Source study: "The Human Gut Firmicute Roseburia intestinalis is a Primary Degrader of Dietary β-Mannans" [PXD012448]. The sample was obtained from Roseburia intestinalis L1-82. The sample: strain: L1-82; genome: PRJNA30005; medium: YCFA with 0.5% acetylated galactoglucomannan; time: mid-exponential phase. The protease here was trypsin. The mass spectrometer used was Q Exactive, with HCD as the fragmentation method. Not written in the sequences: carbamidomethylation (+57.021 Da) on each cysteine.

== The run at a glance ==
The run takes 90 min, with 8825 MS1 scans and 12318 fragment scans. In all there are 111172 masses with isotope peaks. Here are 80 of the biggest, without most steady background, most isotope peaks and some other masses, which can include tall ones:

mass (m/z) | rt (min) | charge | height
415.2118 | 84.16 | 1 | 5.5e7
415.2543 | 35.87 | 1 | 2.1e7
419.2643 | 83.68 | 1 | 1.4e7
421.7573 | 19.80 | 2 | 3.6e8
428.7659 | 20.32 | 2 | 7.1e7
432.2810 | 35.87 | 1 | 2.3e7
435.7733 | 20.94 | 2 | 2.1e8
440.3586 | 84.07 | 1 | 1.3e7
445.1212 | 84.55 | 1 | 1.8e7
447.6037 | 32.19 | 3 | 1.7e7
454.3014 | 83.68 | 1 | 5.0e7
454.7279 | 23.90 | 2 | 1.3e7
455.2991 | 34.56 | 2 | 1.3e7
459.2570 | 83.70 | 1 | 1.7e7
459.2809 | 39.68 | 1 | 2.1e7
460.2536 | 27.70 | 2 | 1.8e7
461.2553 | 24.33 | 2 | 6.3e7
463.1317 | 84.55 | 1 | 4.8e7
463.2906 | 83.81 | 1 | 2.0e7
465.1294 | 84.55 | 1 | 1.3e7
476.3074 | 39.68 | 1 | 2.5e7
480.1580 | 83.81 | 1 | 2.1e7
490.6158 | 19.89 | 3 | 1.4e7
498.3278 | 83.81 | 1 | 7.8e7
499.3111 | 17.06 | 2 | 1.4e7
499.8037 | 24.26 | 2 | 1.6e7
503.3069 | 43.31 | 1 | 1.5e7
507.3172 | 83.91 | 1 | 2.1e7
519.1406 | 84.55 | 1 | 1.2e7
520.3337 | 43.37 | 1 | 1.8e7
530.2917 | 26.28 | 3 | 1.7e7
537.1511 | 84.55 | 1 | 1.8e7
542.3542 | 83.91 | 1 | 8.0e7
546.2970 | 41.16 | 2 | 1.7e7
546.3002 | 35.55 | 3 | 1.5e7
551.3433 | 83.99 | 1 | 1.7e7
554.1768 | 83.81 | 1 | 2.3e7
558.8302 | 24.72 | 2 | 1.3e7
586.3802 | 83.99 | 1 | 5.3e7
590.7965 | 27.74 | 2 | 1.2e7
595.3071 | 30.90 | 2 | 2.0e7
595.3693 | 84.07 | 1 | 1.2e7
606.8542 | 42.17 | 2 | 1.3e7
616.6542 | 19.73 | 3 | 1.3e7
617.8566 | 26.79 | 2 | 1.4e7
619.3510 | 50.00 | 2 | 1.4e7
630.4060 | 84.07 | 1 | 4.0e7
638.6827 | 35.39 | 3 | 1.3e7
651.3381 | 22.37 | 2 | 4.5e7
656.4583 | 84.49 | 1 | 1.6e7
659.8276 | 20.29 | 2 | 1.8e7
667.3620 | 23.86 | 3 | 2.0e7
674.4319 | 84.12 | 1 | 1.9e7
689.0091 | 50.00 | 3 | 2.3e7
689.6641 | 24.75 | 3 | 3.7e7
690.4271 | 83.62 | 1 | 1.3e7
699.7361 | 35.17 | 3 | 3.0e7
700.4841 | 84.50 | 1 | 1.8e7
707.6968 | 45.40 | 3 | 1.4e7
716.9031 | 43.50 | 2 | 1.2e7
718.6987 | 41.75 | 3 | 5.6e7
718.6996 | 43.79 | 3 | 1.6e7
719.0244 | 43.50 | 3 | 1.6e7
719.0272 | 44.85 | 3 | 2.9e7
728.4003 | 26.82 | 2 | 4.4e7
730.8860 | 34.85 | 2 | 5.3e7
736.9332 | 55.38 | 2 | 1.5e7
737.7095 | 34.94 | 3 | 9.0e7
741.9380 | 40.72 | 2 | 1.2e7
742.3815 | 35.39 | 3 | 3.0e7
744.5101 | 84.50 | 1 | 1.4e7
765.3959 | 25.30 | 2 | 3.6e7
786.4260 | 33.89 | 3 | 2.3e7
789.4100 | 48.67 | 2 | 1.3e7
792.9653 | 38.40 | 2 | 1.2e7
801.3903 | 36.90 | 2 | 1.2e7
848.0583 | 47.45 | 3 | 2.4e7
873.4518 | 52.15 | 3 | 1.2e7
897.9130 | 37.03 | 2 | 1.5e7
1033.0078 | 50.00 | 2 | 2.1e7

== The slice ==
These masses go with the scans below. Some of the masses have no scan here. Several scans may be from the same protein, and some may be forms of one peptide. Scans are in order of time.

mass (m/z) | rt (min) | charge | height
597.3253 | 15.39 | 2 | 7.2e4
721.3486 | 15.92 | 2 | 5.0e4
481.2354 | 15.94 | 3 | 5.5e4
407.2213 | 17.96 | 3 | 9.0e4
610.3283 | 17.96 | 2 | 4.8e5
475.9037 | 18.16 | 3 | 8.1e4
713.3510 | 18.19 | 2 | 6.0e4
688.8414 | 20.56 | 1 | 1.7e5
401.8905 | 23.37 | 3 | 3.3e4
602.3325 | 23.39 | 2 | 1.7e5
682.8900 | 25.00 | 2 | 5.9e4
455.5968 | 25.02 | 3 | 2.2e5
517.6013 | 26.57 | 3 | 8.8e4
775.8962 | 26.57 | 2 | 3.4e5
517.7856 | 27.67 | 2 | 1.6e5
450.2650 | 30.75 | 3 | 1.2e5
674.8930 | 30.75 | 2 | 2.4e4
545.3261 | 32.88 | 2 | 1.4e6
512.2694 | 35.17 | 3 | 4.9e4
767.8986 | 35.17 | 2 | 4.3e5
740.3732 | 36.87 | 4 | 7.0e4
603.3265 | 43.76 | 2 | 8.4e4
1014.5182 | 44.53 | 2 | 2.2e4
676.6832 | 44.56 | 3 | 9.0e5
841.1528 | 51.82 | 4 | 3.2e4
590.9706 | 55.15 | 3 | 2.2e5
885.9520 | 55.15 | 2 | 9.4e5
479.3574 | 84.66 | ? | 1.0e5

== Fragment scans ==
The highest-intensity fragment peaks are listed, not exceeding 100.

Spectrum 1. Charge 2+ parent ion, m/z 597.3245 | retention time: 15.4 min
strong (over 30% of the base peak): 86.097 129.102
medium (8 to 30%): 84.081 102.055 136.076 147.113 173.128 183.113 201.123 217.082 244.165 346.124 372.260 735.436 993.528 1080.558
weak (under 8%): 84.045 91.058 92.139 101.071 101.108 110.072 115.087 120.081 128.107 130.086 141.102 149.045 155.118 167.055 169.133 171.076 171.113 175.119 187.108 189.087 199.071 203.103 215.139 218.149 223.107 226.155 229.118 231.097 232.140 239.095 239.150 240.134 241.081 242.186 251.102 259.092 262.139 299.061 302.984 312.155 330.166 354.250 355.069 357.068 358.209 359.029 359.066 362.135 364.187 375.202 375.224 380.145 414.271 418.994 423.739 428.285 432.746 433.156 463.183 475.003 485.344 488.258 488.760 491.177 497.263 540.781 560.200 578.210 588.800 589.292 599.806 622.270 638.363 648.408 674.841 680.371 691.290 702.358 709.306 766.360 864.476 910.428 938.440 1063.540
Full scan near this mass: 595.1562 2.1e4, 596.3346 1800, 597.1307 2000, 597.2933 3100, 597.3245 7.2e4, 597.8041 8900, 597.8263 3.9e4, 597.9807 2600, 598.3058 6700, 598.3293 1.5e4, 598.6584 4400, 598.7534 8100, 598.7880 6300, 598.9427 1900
Peak labels:
86.097	L/I immonium
129.102	y1-H2O
173.128	a2
84.081	K-NH3 immonium
244.165	y2
1080.558	y9
201.123	b2
136.076	Y immonium
102.055	E immonium
147.113	y1
183.113	b2-H2O
735.436	y6
372.260	y3
217.082	internal SE
346.124	internal SEE
993.528	y8
242.186	internal LK
84.045	E-H2O immonium
189.087	internal SE-CO
540.781	y9++
130.086	y1-NH3
226.155	y2-H2O
864.476	y7
251.102	internal SY
312.155	b3-H2O
485.344	y4
231.097	internal EE-CO
199.071	internal SE-H2O
364.187	internal SYL
259.092	internal EE
709.306	b6
380.145	internal ESY
433.156	internal SEES
354.250	y3-H2O
330.166	b3
423.739	y7-H2O++
648.408	y5
241.081	internal EE-H2O
223.107	internal SY-CO
432.746	y7++
362.135	internal ESY-H2O
101.108	K immonium
497.263	y8++
488.258	y8-H2O++
691.290	b6-H2O
Best hit: ISEESYLKPK
Assignment confidence: high, 99%

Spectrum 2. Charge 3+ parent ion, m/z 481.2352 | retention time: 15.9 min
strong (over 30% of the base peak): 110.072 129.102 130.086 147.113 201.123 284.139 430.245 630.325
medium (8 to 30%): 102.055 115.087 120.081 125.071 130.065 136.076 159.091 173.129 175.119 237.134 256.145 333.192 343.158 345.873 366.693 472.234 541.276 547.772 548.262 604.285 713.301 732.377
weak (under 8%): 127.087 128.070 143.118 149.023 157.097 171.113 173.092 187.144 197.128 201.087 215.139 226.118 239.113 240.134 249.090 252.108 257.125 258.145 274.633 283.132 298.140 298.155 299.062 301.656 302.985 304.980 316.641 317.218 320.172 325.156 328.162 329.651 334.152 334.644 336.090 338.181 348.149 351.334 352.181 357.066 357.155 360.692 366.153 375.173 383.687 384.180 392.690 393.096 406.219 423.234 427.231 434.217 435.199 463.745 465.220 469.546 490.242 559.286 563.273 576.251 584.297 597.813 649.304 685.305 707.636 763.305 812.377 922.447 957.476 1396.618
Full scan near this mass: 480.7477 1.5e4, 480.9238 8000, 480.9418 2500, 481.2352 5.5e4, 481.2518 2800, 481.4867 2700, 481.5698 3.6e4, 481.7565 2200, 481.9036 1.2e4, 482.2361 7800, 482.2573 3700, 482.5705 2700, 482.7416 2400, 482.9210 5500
Peak labels:
129.102	y1-H2O
430.245	y3
110.072	H immonium
147.113	y1
630.325	y5
130.086	y1-NH3
102.055	E immonium
333.192	y2
159.091	W immonium
713.301	b6
541.276	y4-H2O
547.772	y9++
559.286	y4
366.153	internal HNN
465.220	internal VHNN
298.140	internal AEP
357.155	b6++
348.149	b6-H2O++
812.377	b7
328.162	internal NNV
649.304	b6-CH4SO
320.172	internal TVH-H2O
957.476	y8
685.305	a6
249.090	b2
338.181	internal TVH
Best hit: M[Oxidation]TVHNNVAEPWK
Assignment confidence: high, 99%

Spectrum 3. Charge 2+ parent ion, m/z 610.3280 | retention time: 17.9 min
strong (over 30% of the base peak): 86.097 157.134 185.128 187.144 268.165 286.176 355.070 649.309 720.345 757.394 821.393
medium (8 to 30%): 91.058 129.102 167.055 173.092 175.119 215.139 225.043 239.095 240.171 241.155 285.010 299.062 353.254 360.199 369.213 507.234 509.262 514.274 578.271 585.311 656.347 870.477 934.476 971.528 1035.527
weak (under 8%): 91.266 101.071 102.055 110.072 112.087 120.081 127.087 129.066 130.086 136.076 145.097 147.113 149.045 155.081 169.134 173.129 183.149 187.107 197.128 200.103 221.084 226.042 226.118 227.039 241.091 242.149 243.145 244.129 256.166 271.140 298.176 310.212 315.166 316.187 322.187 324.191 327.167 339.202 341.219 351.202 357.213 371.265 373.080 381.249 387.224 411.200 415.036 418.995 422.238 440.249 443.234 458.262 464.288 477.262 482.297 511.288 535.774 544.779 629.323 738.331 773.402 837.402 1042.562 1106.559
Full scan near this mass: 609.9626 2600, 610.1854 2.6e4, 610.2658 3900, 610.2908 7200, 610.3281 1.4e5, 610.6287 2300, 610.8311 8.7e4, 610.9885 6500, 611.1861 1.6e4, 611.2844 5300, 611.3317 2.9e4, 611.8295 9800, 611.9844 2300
Peak labels:
86.097	L/I immonium
185.128	b2
821.393	y8
757.394	y8-CH4SO
268.165	b3-H2O
286.176	b3
187.144	internal TL-CO
157.134	a2
720.345	y7
649.309	y6
656.347	y7-CH4SO
585.311	y6-CH4SO
215.139	internal TL
578.271	y5
173.092	internal AT
870.477	y9-CH4SO
175.119	y1
514.274	y5-CH4SO
971.528	y10-CH4SO
934.476	y9
1035.527	y10
509.262	y10-H2O++
507.234	y4
360.199	y3
298.176	internal TLT-H2O
381.249	b4-H2O
101.071	Q immonium
316.187	internal TLT
197.128	internal TL-H2O
155.081	internal AT-H2O
145.097	internal AT-CO
1042.562	y11-CH4SO
1106.559	y11
226.118	internal TAA-H2O
544.779	y11-H2O++
387.224	internal ATLT
244.129	internal TAA
411.200	y8++
482.297	b5-H2O
357.213	internal LTAA
443.234	y4-CH4SO
112.087	R-NH3 immonium
315.166	internal TAAA
Best hit: IATLTAAAM[Oxidation]GQR
Assignment confidence: high, 99%

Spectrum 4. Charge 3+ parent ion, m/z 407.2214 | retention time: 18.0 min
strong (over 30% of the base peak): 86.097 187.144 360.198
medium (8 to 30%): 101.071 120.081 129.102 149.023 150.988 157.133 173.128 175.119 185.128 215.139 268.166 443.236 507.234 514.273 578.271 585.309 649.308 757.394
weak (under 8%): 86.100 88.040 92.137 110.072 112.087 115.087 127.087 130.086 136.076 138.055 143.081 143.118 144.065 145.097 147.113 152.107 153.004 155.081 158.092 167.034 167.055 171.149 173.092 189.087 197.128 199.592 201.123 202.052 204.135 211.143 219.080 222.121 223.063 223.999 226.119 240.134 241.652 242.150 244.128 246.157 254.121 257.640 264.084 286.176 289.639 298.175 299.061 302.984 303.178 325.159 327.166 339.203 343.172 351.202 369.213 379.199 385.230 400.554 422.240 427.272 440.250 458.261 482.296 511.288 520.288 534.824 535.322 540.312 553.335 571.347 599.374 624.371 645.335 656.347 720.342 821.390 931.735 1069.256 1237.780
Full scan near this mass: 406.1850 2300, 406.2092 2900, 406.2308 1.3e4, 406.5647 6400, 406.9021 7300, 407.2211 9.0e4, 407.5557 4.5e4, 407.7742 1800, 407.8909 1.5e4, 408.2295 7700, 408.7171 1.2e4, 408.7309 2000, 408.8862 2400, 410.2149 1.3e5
The same neutral mass as scan 3, at another charge and at about the same time. Shared peaks include that scan's b3, y1, y3, y4, y5, y6, y7 and y8.
Peak labels:
86.097	L/I immonium
360.198	y3
514.273	y5-CH4SO
157.133	a2
175.119	y1
443.236	y4-CH4SO
507.234	y4
185.128	b2
578.271	y5
757.394	y8-CH4SO
101.071	Q immonium
649.308	y6
585.309	y6-CH4SO
268.166	b3-H2O
656.347	y7-CH4SO
720.342	y7
286.176	b3
257.640	y5-CH4SO++
821.390	y8
553.335	b6-H2O
289.639	y5++
482.296	b5-H2O
222.121	y4-CH4SO++
325.159	y6++
158.092	y1-NH3
226.119	internal TAA-H2O
112.087	R-NH3 immonium
303.178	y2
624.371	b7-H2O
254.121	y4++
244.128	internal TAA
343.172	y3-NH3
571.347	b6
Best hit: IATLTAAAM[Oxidation]GQR
Assignment confidence: high, 99%

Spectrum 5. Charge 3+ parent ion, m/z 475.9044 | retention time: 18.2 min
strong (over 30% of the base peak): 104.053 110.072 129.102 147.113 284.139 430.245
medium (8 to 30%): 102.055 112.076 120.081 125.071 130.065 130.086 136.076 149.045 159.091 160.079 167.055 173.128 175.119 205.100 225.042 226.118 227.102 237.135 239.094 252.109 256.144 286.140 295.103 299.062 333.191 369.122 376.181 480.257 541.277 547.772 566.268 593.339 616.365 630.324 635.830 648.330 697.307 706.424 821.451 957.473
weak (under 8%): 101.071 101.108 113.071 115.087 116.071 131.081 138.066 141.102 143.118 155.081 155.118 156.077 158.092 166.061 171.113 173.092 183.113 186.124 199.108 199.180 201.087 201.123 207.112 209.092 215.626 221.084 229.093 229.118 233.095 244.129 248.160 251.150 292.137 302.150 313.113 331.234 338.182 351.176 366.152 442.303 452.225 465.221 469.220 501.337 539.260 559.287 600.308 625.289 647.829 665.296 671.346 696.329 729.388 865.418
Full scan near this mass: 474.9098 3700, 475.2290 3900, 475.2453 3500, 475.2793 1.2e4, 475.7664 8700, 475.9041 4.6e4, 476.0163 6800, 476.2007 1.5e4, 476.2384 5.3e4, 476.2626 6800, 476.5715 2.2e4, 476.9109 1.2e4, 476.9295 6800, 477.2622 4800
Compared with scan 2, this peptide measures about 15.99 Da lighter. Recurring here: that scan's y1, y2, y3, y4, y5, y8 and y9++. Shifted by that mass: that scan's b2 to 233.095, b6 to 697.307.
Peak labels:
129.102	y1-H2O
104.053	M immonium
430.245	y3
110.072	H immonium
147.113	y1
630.324	y5
333.191	y2
547.772	y9++
130.086	y1-NH3
159.091	W immonium
697.307	b6
102.055	E immonium
205.100	a2
541.277	y4-H2O
957.473	y8
233.095	b2
338.182	internal TVH
559.287	y4
366.152	internal HNN
101.108	K immonium
351.176	internal VHN
729.388	y6
465.221	internal VHNN
469.220	b4
207.112	y3-NH3++
647.829	y11++
452.225	internal TVHN
539.260	y9-NH3++
292.137	b5++
215.626	y3++
Best hit: MTVHNNVAEPWK
Assignment confidence: high, 99%

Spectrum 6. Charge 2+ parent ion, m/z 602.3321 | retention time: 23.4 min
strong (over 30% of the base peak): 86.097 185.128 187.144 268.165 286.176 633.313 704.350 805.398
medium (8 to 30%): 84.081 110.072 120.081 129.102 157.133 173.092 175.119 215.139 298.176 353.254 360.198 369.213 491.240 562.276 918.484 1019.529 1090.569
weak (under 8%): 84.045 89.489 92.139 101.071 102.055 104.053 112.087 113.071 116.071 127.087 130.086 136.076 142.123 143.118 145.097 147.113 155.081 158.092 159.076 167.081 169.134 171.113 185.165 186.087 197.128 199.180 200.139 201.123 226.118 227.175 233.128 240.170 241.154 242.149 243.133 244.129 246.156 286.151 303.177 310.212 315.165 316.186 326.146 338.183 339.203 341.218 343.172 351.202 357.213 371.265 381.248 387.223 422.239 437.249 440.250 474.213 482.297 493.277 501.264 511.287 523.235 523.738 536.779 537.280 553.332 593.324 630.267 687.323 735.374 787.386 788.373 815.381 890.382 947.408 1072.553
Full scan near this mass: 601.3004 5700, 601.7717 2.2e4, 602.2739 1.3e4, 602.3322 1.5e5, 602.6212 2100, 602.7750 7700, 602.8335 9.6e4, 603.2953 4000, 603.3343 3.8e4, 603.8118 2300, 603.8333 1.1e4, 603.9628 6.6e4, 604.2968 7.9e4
Relative to scan 3, this peptide measures about 15.99 Da lighter. Shared peaks include that scan's b2, b3, y1 and y3. Shifted by that mass: that scan's y4 to 491.240, y5 to 562.276, y6 to 633.313, y7 to 704.350, y8 to 805.398.
Peak labels:
86.097	L/I immonium
805.398	y8
185.128	b2
704.350	y7
633.313	y6
268.165	b3-H2O
187.144	internal TL-CO
286.176	b3
157.133	a2
562.276	y5
175.119	y1
1019.529	y10
215.139	internal TL
918.484	y9
491.240	y4
360.198	y3
173.092	internal AT
1090.569	y11
298.176	internal TLT-H2O
84.045	Q-NH3 immonium
501.264	y10-H2O++
155.081	internal AT-H2O
101.071	Q immonium
197.128	internal TL-H2O
244.129	internal TAA
381.248	b4-H2O
316.186	internal TLT
145.097	internal AT-CO
387.223	internal ATLT
474.213	y4-NH3
226.118	internal TAA-H2O
343.172	y3-NH3
186.087	internal GQ
482.297	b5-H2O
158.092	y1-NH3
315.165	internal TAAA
303.177	y2
112.087	R-NH3 immonium
286.151	y2-NH3
787.386	y8-H2O
553.332	b6-H2O
536.779	y11-H2O++
357.213	internal LTAA
1072.553	y11-H2O
788.373	y8-NH3
104.053	M immonium
687.323	y7-NH3
593.324	precursor-H2O++
Best hit: IATLTAAAMGQR
Assignment confidence: high, 99%

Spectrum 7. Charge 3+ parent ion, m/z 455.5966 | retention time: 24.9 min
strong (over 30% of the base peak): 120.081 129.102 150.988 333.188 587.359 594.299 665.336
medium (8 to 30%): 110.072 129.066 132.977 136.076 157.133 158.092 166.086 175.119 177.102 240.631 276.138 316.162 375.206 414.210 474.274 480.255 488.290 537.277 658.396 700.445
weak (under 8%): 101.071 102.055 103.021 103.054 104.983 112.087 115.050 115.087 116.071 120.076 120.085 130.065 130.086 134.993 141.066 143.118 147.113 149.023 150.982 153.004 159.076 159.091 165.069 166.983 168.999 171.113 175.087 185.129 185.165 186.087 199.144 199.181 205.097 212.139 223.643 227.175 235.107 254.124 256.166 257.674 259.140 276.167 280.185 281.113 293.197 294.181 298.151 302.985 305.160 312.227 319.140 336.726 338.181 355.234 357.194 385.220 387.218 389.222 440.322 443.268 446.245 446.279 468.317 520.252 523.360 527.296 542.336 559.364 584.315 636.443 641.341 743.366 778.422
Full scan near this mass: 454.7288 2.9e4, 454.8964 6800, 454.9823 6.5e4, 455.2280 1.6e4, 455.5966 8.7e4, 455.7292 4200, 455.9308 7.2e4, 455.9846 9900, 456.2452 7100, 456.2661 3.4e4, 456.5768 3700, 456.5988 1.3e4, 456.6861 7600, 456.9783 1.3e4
Peak labels:
120.081	F immonium
594.299	y6
665.336	y7
587.359	b5
333.188	y3
537.277	y5
474.274	b4
175.119	y1
480.255	y4
177.102	internal GF-CO
276.138	b2
375.206	b3
700.445	b6
240.631	y4++
158.092	y1-NH3
129.066	internal AG
157.133	internal LA-CO
316.162	y3-NH3
778.422	y8
185.129	internal LA
101.071	internal AG-CO
199.181	internal IL-CO
227.175	internal IL
523.360	b5-CH4SO
186.087	internal AGG
259.140	y2-NH3
199.144	internal VV
312.227	internal VVI
443.268	b9++
276.167	y2
112.087	R-NH3 immonium
159.076	internal GT
440.322	internal KVVI
520.252	y5-NH3
212.139	b2-CH4SO
205.097	internal GF
446.279	a4
559.364	a5
115.050	internal GG
294.181	b5++
357.194	b3-H2O
355.234	internal ILAG
636.443	b6-CH4SO
141.066	internal GT-H2O
319.140	internal GGFG
Best hit: M[Oxidation]KVVILAGGFGTR
Assignment confidence: high, 99%

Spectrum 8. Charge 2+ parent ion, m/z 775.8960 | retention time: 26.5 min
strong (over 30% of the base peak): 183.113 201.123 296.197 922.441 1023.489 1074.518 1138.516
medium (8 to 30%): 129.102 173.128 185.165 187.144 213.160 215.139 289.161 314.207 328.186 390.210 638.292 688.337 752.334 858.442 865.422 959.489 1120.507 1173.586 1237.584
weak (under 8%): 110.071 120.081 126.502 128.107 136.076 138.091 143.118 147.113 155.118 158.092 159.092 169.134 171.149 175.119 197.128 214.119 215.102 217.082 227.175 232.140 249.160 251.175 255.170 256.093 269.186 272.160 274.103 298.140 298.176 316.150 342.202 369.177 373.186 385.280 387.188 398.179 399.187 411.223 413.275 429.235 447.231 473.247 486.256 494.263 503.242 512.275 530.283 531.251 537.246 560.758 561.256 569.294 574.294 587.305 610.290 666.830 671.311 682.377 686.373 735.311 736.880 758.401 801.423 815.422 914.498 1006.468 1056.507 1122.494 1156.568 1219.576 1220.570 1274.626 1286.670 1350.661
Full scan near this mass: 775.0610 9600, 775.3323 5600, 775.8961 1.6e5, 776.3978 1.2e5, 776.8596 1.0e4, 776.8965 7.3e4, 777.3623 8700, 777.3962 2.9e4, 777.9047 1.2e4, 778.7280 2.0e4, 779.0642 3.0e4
Peak labels:
296.197	b3-H2O
1138.516	y11
1074.518	y11-CH4SO
183.113	b2-H2O
922.441	y9
201.123	b2
1023.489	y10
959.489	y10-CH4SO
858.442	y9-CH4SO
185.165	internal LV-CO
314.207	b3
1237.584	y12
1173.586	y12-CH4SO
752.334	y7
215.139	internal TL
173.128	a2
187.144	internal TL-CO
328.186	internal LVD
390.210	y4
688.337	y7-CH4SO
213.160	internal LV
865.422	y8
638.292	y6
1120.507	y11-H2O
289.161	y3
385.280	a4
429.235	internal TLVD
175.119	y1
1286.670	y13-CH4SO
1350.661	y13
801.423	y8-CH4SO
217.082	internal DT
537.246	y5
413.275	b4
256.093	internal DTG-H2O
735.311	y7-NH3
574.294	y6-CH4SO
316.150	internal VDT
298.140	internal VDT-H2O
561.256	y11-H2O++ M+1
610.290	y12-H2O++
1220.570	y12-H2O M+1
473.247	y5-CH4SO
197.128	internal TL-H2O
215.102	internal VD
1219.576	y12-H2O
274.103	internal DTG
560.758	y11-H2O++
387.188	internal DTGL
1006.468	y10-NH3
503.242	y10-H2O++
666.830	y13-H2O++
232.140	y2
373.186	y4-NH3
272.160	internal TGL
158.092	y1-NH3
686.373	b7
Best hit: VTLVDTGLNTM[Oxidation]TGGR
Assignment confidence: high, 99%

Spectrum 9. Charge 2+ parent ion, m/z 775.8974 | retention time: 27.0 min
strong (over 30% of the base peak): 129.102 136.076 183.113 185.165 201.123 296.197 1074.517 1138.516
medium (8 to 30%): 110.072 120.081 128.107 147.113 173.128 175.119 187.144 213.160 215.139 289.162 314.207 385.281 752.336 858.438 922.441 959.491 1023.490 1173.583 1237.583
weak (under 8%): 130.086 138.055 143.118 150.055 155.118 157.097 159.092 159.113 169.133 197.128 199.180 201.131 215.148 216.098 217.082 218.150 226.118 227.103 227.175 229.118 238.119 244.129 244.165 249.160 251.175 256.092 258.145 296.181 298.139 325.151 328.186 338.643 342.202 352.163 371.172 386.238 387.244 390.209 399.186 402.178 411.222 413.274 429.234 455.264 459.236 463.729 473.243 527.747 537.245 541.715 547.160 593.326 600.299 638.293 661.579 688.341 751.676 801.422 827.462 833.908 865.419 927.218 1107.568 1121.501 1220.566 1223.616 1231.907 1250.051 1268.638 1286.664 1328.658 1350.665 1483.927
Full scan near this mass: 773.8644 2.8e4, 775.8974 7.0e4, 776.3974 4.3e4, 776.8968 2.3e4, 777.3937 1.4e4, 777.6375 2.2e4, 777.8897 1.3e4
The same precursor as scan 8 and at about the same time. Recurring here: scan 8's y6, y7, y8, y9, y10, y11, y12 and y13.
Peak labels:
296.197	b3-H2O
1138.516	y11
1074.517	y11-CH4SO
201.123	b2
183.113	b2-H2O
185.165	internal LV-CO
1023.490	y10
922.441	y9
173.128	a2
187.144	internal TL-CO
215.139	internal TL
752.336	y7
959.491	y10-CH4SO
858.438	y9-CH4SO
314.207	b3
1237.583	y12
213.160	internal LV
1173.583	y12-CH4SO
175.119	y1
289.162	y3
385.281	a4
688.341	y7-CH4SO
537.245	y5
865.419	y8
197.128	internal TL-H2O
1286.664	y13-CH4SO
638.293	y6
217.082	internal DT
1350.665	y13
429.234	internal TLVD
328.186	internal LVD
413.274	b4
473.243	y5-CH4SO
216.098	internal NT
801.422	y8-CH4SO
1220.566	y12-NH3
390.209	y4
Best hit: VTLVDTGLNTM[Oxidation]TGGR
Assignment confidence: high, 99%

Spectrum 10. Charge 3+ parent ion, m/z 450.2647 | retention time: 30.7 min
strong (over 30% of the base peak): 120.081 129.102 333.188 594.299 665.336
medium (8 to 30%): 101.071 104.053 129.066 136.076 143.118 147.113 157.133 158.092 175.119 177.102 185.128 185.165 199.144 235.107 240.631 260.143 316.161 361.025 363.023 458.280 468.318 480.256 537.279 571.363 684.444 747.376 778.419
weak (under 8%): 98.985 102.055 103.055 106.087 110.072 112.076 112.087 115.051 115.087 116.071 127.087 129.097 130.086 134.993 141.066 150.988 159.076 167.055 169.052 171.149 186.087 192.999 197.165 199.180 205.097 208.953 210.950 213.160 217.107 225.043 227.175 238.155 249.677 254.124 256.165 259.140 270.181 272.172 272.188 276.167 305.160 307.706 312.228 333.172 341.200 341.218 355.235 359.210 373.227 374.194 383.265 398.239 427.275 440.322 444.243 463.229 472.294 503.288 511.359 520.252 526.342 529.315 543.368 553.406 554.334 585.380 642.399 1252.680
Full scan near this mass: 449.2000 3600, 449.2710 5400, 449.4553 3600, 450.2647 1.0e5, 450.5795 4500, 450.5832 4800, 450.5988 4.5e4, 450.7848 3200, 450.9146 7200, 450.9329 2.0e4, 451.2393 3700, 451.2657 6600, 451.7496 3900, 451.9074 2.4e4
Relative to scan 7, the neutral mass is about 16.00 Da lighter. Recurring here: that scan's y2, y3, y4, y4++, y5, y6, y7 and y8. Moved by the same mass: that scan's b2 to 260.143, b3 to 359.210, b4 to 458.280, b5 to 571.363, b6 to 684.444.
Peak labels:
120.081	F immonium
594.299	y6
665.336	y7
333.188	y3
537.279	y5
175.119	y1
571.363	b5
177.102	internal GF-CO
480.256	y4
158.092	y1-NH3
240.631	y4++
104.053	M immonium
260.143	b2
199.144	internal VV
157.133	internal LA-CO
129.066	internal AG
684.444	b6
185.165	internal VI-CO
778.419	y8
458.280	b4
316.161	y3-NH3
185.128	internal LA
101.071	internal AG-CO
205.097	internal GF
359.210	b3
312.228	internal VVI
115.051	internal GG
112.087	R-NH3 immonium
355.235	internal ILAG
199.180	internal IL-CO
543.368	a5
159.076	internal GT
276.167	y2
259.140	y2-NH3
213.160	internal VI
227.175	internal IL
463.229	y4-NH3
333.172	y7++
520.252	y5-NH3
398.239	b8-NH3++
141.066	internal GT-H2O
171.149	internal VV-CO
554.334	b5-NH3
341.200	b3-H2O
440.322	internal KVVI
186.087	internal AGG
Best hit: MKVVILAGGFGTR
Assignment confidence: high, 99%

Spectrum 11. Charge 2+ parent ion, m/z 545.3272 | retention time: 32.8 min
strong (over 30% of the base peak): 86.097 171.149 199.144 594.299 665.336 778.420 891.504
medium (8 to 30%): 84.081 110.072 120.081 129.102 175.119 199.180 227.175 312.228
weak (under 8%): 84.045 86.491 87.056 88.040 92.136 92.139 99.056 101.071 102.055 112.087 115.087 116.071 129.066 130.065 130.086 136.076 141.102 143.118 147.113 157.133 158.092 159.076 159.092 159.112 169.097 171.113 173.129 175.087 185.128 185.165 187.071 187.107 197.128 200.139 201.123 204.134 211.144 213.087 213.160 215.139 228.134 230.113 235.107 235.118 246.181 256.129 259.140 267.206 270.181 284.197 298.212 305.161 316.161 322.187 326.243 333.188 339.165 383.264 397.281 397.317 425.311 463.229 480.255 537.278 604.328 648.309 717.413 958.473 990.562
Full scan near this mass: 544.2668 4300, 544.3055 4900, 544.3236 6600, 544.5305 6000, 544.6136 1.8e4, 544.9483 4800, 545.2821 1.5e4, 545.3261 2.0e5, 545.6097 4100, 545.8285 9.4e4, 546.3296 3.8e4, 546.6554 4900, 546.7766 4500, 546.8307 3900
Relative to scan 10, the neutral mass is about 259.13 Da lighter. Recurring here: scan 10's y1, y3, y4, y5, y6, y7 and y8. Shifted by that mass: scan 10's b4 to 199.144 (b2 here), b5 to 312.228 (b3 here), b6 to 425.311 (b4 here).
Peak labels:
86.097	L/I immonium
199.144	b2
665.336	y7
171.149	a2
778.420	y8
594.299	y6
891.504	y9
199.180	internal IL-CO
312.228	b3
120.081	F immonium
227.175	internal IL
175.119	y1
537.278	y5
213.160	internal VI
185.165	internal VI-CO
158.092	y1-NH3
185.128	internal LA
326.243	internal VIL
316.161	y3-NH3
157.133	internal LA-CO
101.071	internal AG-CO
298.212	internal ILA
463.229	y4-NH3
397.281	internal VILA
425.311	b4
480.255	y4
159.076	internal GT
129.066	internal AG
648.309	y7-NH3
333.188	y3
112.087	R-NH3 immonium
259.140	y2-NH3
397.317	a4
Best hit: VVILAGGFGTR
Assignment confidence: high, 99%

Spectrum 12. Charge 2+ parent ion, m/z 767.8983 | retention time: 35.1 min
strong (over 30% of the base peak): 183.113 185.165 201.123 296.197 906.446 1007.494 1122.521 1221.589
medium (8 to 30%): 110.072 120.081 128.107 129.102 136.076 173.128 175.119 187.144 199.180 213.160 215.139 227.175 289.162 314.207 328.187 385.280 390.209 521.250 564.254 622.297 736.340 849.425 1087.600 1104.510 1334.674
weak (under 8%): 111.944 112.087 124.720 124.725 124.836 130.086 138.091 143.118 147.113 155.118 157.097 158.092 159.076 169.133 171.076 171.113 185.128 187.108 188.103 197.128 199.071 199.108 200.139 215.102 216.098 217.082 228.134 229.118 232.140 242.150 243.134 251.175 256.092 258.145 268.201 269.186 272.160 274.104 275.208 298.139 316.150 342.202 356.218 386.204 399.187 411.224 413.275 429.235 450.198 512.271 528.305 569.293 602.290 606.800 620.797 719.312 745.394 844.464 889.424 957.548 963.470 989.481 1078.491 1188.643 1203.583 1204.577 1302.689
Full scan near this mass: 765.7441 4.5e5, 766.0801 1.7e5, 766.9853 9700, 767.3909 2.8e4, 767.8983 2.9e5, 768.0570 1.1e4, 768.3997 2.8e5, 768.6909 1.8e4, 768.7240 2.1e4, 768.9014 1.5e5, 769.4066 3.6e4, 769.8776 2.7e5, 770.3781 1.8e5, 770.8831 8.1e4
Compared with scan 8, the neutral mass is about 16.00 Da lighter. Recurring here: scan 8's b2, b3, b4, y1, y2, y3 and y4. Shifted by that mass: that scan's y5 to 521.250, y6 to 622.297, y7 to 736.340, y8 to 849.425, y9 to 906.446.
Peak labels:
1122.521	y11
296.197	b3-H2O
1007.494	y10
183.113	b2-H2O
201.123	b2
906.446	y9
1221.589	y12
185.165	internal LV-CO
736.340	y7
173.128	a2
215.139	internal TL
314.207	b3
187.144	internal TL-CO
1334.674	y13
390.209	y4
213.160	internal LV
622.297	y6
849.425	y8
289.162	y3
328.187	internal LVD
1104.510	y11-H2O
175.119	y1
521.250	y5
385.280	a4
217.082	internal DT
429.235	internal TLVD
298.139	internal VDT-H2O
1204.577	y12-H2O M+1
1203.583	y12-H2O
719.312	y7-NH3
216.098	internal NT
197.128	internal TL-H2O
232.140	y2
158.092	y1-NH3
316.150	internal VDT
989.481	y10-H2O
413.275	b4
215.102	internal VD
256.092	internal DTG-H2O
274.104	internal DTG
889.424	y9-NH3
199.071	internal DT-H2O
143.118	internal GL-CO
187.108	internal VD-CO
272.160	internal TGL
228.134	internal LN
602.290	y12-H2O++
171.113	internal GL
386.204	internal TGLN
112.087	R-NH3 immonium
159.076	internal TG
528.305	b5
200.139	internal LN-CO
188.103	internal NT-CO
Best hit: VTLVDTGLNTMTGGR
Assignment confidence: high, 99%

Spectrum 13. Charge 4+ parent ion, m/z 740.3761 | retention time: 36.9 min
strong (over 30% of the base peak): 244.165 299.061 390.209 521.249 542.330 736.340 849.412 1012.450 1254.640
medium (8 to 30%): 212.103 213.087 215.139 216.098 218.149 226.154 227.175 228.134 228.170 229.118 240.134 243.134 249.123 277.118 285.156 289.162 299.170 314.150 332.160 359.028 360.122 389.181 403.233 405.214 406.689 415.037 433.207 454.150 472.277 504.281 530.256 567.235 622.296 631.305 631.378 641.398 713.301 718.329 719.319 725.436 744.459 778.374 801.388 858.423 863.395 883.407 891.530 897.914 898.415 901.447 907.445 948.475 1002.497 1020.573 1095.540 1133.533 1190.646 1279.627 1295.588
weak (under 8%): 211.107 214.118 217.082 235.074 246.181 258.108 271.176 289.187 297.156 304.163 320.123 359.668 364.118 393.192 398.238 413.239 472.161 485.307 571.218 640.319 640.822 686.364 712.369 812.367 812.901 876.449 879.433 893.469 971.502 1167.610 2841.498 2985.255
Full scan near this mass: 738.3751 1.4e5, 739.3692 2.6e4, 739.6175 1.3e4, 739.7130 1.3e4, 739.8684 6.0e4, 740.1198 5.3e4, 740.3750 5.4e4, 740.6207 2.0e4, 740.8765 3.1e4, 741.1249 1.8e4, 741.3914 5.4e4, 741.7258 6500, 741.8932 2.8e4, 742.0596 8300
Peak labels:
736.340	y7
521.249	y5
390.209	y4
1012.450	b9
433.207	b8-H2O++
289.162	y3
622.296	y6
883.407	b8
719.319	y7-NH3
718.329	y7-H2O
285.156	internal NVA
713.301	b6
216.098	internal TGG
406.689	b7++
1295.588	b11
725.436	internal PWKVTL
359.668	y7-H2O++
812.367	b7
Best hit: M[Oxidation]TVHNNVAEPWKVTLVDTGLNTMTGGR selected as M+1
Assignment confidence: fairly high, 90%

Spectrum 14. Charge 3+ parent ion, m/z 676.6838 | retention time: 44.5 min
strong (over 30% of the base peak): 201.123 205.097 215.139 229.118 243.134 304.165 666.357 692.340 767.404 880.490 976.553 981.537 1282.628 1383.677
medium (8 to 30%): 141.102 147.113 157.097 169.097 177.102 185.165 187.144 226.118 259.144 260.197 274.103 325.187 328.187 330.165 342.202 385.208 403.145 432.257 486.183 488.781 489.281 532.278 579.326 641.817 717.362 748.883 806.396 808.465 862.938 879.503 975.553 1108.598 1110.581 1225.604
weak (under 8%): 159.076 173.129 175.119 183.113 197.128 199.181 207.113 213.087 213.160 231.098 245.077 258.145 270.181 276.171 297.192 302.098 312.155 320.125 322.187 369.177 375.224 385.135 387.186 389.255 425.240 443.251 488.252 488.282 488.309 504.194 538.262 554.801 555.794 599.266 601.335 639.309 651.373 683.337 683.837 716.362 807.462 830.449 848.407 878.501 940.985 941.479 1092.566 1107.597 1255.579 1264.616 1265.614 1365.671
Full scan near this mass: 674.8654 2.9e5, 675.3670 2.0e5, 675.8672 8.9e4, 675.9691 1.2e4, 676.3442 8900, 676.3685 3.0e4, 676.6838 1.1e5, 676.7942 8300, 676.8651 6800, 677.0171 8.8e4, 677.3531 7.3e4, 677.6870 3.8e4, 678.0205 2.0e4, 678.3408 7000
Peak labels:
205.097	b2
767.404	y6
215.139	internal IT
304.165	b3
201.123	internal LD-CO
1383.677	y12
1282.628	y11
229.118	internal LD
880.490	y7
692.340	y12++
666.357	y5
981.537	y8
806.396	y14++
862.938	y15++
1110.581	y9
748.883	y13++
177.102	a2
274.103	internal TGD
147.113	y1
185.165	internal VL-CO
1225.604	y10
641.817	y11++
385.208	internal GVLD
403.145	internal TGDE
187.144	internal IT-CO
579.326	y4
328.187	internal VLD
330.165	internal DIT
432.257	y3
157.097	internal GV
532.278	b5
342.202	internal LDI
270.181	internal GVL
197.128	internal IT-H2O
276.171	a3
213.160	internal VL
941.479	y17++ M+1
245.077	internal DE
312.155	internal DIT-H2O
555.794	y9++
159.076	internal TG
387.186	internal DITG
443.251	internal LDIT
258.145	y2-H2O
683.837	y12-H2O++ M+1
1092.566	y9-H2O
213.087	internal ET-H2O
683.337	y12-H2O++
231.098	internal ET
302.098	internal GDE
1365.671	y12-H2O
1265.614	y11-H2O M+1
940.985	y17++
1264.616	y11-H2O
Best hit: FGVLDITGDETITSFREK
Assignment confidence: high, 99%

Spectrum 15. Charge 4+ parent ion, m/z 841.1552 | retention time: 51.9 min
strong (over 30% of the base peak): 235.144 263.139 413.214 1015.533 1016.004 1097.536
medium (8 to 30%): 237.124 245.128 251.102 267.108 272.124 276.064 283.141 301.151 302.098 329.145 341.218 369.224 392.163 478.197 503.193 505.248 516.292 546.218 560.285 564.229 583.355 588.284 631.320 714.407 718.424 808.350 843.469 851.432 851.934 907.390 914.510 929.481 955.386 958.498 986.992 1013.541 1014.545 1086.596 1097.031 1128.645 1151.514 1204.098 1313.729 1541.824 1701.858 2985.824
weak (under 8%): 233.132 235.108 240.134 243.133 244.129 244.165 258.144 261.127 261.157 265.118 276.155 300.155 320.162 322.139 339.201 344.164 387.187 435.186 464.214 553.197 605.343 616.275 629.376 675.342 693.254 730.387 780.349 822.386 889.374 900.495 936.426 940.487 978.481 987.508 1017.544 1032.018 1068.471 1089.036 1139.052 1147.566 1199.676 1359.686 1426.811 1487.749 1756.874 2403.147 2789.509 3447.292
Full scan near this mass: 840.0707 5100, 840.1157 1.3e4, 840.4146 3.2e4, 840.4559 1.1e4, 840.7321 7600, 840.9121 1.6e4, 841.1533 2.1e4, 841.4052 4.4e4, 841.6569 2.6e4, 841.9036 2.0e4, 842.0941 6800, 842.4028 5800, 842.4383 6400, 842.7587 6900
Peak labels:
235.144	a2
263.139	b2
413.214	y3
1097.536	y19++ M+1
631.320	y5
392.163	internal PFM[Oxidation]
808.350	b7
1313.729	y11
1086.596	y9
851.934	y14++ M+1
955.386	b8
237.124	internal TY-CO
560.285	y4
958.498	y8
851.432	y14++
302.098	internal GDE
929.481	y16++
564.229	b5
1097.031	y19++
843.469	y7
505.248	internal PFM[Oxidation]L
1151.514	b10-H2O
1204.098	y21++
986.992	y17++
1701.858	y14
546.218	b5-H2O
329.145	internal GDGV
503.193	internal CDIN
267.108	internal HE
245.128	b2-H2O
1541.824	y13
341.218	internal INI
276.064	internal CD
272.124	internal VGD
244.129	internal KD
1199.676	y10
1068.471	b9
730.387	y6
258.144	y2-H2O
435.186	b4
322.139	internal TYG
1147.566	y20++
1426.811	y12
978.481	y17-NH3++
940.487	y8-H2O
276.155	y2
1139.052	y20-NH3++
265.118	internal TY
233.132	internal M[Oxidation]L-CO
320.162	b3
261.127	internal M[Oxidation]L
Best hit: YVGDEPFM[Oxidation]LTYGDGVCDINIKDLVAFHEK
Assignment confidence: high, 99%

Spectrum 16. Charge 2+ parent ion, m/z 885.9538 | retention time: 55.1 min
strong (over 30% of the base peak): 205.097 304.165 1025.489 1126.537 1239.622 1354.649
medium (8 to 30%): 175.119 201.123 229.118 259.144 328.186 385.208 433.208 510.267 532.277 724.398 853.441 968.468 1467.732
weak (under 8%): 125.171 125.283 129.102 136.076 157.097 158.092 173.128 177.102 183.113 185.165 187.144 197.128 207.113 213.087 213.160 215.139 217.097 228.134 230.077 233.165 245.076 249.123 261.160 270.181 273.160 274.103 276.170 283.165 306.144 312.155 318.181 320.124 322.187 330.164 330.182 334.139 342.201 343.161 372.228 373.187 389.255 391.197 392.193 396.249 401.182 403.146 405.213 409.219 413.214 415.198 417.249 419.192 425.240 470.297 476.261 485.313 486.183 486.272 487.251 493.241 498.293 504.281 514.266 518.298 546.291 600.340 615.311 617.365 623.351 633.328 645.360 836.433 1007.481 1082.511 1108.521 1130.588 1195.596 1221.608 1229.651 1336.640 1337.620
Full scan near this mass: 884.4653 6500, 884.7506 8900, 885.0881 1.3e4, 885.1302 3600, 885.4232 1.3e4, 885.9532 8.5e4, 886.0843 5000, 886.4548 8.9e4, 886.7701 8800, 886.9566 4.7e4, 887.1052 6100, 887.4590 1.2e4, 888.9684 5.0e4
Compared with scan 14, this peptide measures about 257.14 Da lighter. Recurring here: that scan's b2, b3 and b5. Shifted by that mass: scan 14's y3 to 175.119 (y1 here), y4 to 322.187 (y2 here), y5 to 409.219 (y3 here), y6 to 510.267 (y4 here), y7 to 623.351 (y5 here).
Peak labels:
1126.537	y10
304.165	b3
1025.489	y9
1354.649	y12
205.097	b2
1239.622	y11
853.441	y7
532.277	b5
1467.732	y13
510.267	y4
175.119	y1
724.398	y6
385.208	internal GVLD
229.118	internal LD
328.186	internal VLD
968.468	y8
201.123	internal LD-CO
409.219	y3
389.255	a4
129.102	internal GV-CO
514.266	b5-H2O
322.187	y2
177.102	a2
215.139	internal IT
185.165	internal VL-CO
417.249	b4
157.097	internal GV
504.281	a5
623.351	y5
270.181	internal GVL
276.170	a3
213.160	internal VL
617.365	a6
1337.620	y12-NH3
1336.640	y12-H2O
1108.521	y10-H2O
187.144	internal IT-CO
330.164	internal DIT
274.103	internal TGD
392.193	y3-NH3
342.201	internal LDI
645.360	b6
1221.608	y11-H2O
245.076	internal DE
197.128	internal IT-H2O
312.155	internal DIT-H2O
493.241	y4-NH3
158.092	y1-NH3
1007.481	y9-H2O
403.146	internal TGDE
Best hit: FGVLDITGDETITSFR
Assignment confidence: high, 99%

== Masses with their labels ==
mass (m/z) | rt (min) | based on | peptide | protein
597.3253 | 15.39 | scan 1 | ISEESYLKPK | rfbF
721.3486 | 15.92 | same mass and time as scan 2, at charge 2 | M[Oxidation]TVHNNVAEPWK | rfbF
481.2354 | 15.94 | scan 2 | M[Oxidation]TVHNNVAEPWK | rfbF
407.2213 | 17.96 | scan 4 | IATLTAAAM[Oxidation]GQR | rfbF
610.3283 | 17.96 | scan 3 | IATLTAAAM[Oxidation]GQR | rfbF
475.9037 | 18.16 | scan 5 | MTVHNNVAEPWK | rfbF
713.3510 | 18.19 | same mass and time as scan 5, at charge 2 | MTVHNNVAEPWK | rfbF
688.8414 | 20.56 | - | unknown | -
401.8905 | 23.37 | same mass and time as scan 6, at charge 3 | IATLTAAAMGQR | rfbF
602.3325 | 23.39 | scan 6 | IATLTAAAMGQR | rfbF
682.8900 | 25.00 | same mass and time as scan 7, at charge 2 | M[Oxidation]KVVILAGGFGTR | rfbF
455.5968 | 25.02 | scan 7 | M[Oxidation]KVVILAGGFGTR | rfbF
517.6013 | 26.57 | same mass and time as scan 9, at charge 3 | VTLVDTGLNTM[Oxidation]TGGR | rfbF
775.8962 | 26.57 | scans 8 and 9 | VTLVDTGLNTM[Oxidation]TGGR | rfbF
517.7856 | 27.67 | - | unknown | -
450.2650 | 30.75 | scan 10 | MKVVILAGGFGTR | rfbF
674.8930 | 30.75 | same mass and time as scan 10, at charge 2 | MKVVILAGGFGTR | rfbF
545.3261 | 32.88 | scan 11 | VVILAGGFGTR | rfbF
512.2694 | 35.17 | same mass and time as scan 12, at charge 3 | VTLVDTGLNTMTGGR | rfbF
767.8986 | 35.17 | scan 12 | VTLVDTGLNTMTGGR | rfbF
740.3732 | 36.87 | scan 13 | M[Oxidation]TVHNNVAEPWKVTLVDTGLNTMTGGR selected as M+1 | rfbF
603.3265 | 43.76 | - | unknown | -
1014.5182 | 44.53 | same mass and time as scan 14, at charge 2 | FGVLDITGDETITSFREK | rfbF
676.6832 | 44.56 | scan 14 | FGVLDITGDETITSFREK | rfbF
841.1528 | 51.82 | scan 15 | YVGDEPFM[Oxidation]LTYGDGVCDINIKDLVAFHEK | rfbF
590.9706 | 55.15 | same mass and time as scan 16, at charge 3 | FGVLDITGDETITSFR | rfbF
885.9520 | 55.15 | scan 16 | FGVLDITGDETITSFR | rfbF
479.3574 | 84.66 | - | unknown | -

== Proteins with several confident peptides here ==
- Scans 1, 2, 3, 4, 5, 6, 7, 8, 9, 10, 11, 12, 13, 14, 15 and 16: 10 peptides of Glucose-1-phosphate cytidylyltransferase (rfbF, C7G9D9). These scans cover residues 1-23, 84-110, 117-145 and 149-178 of its 258 residues.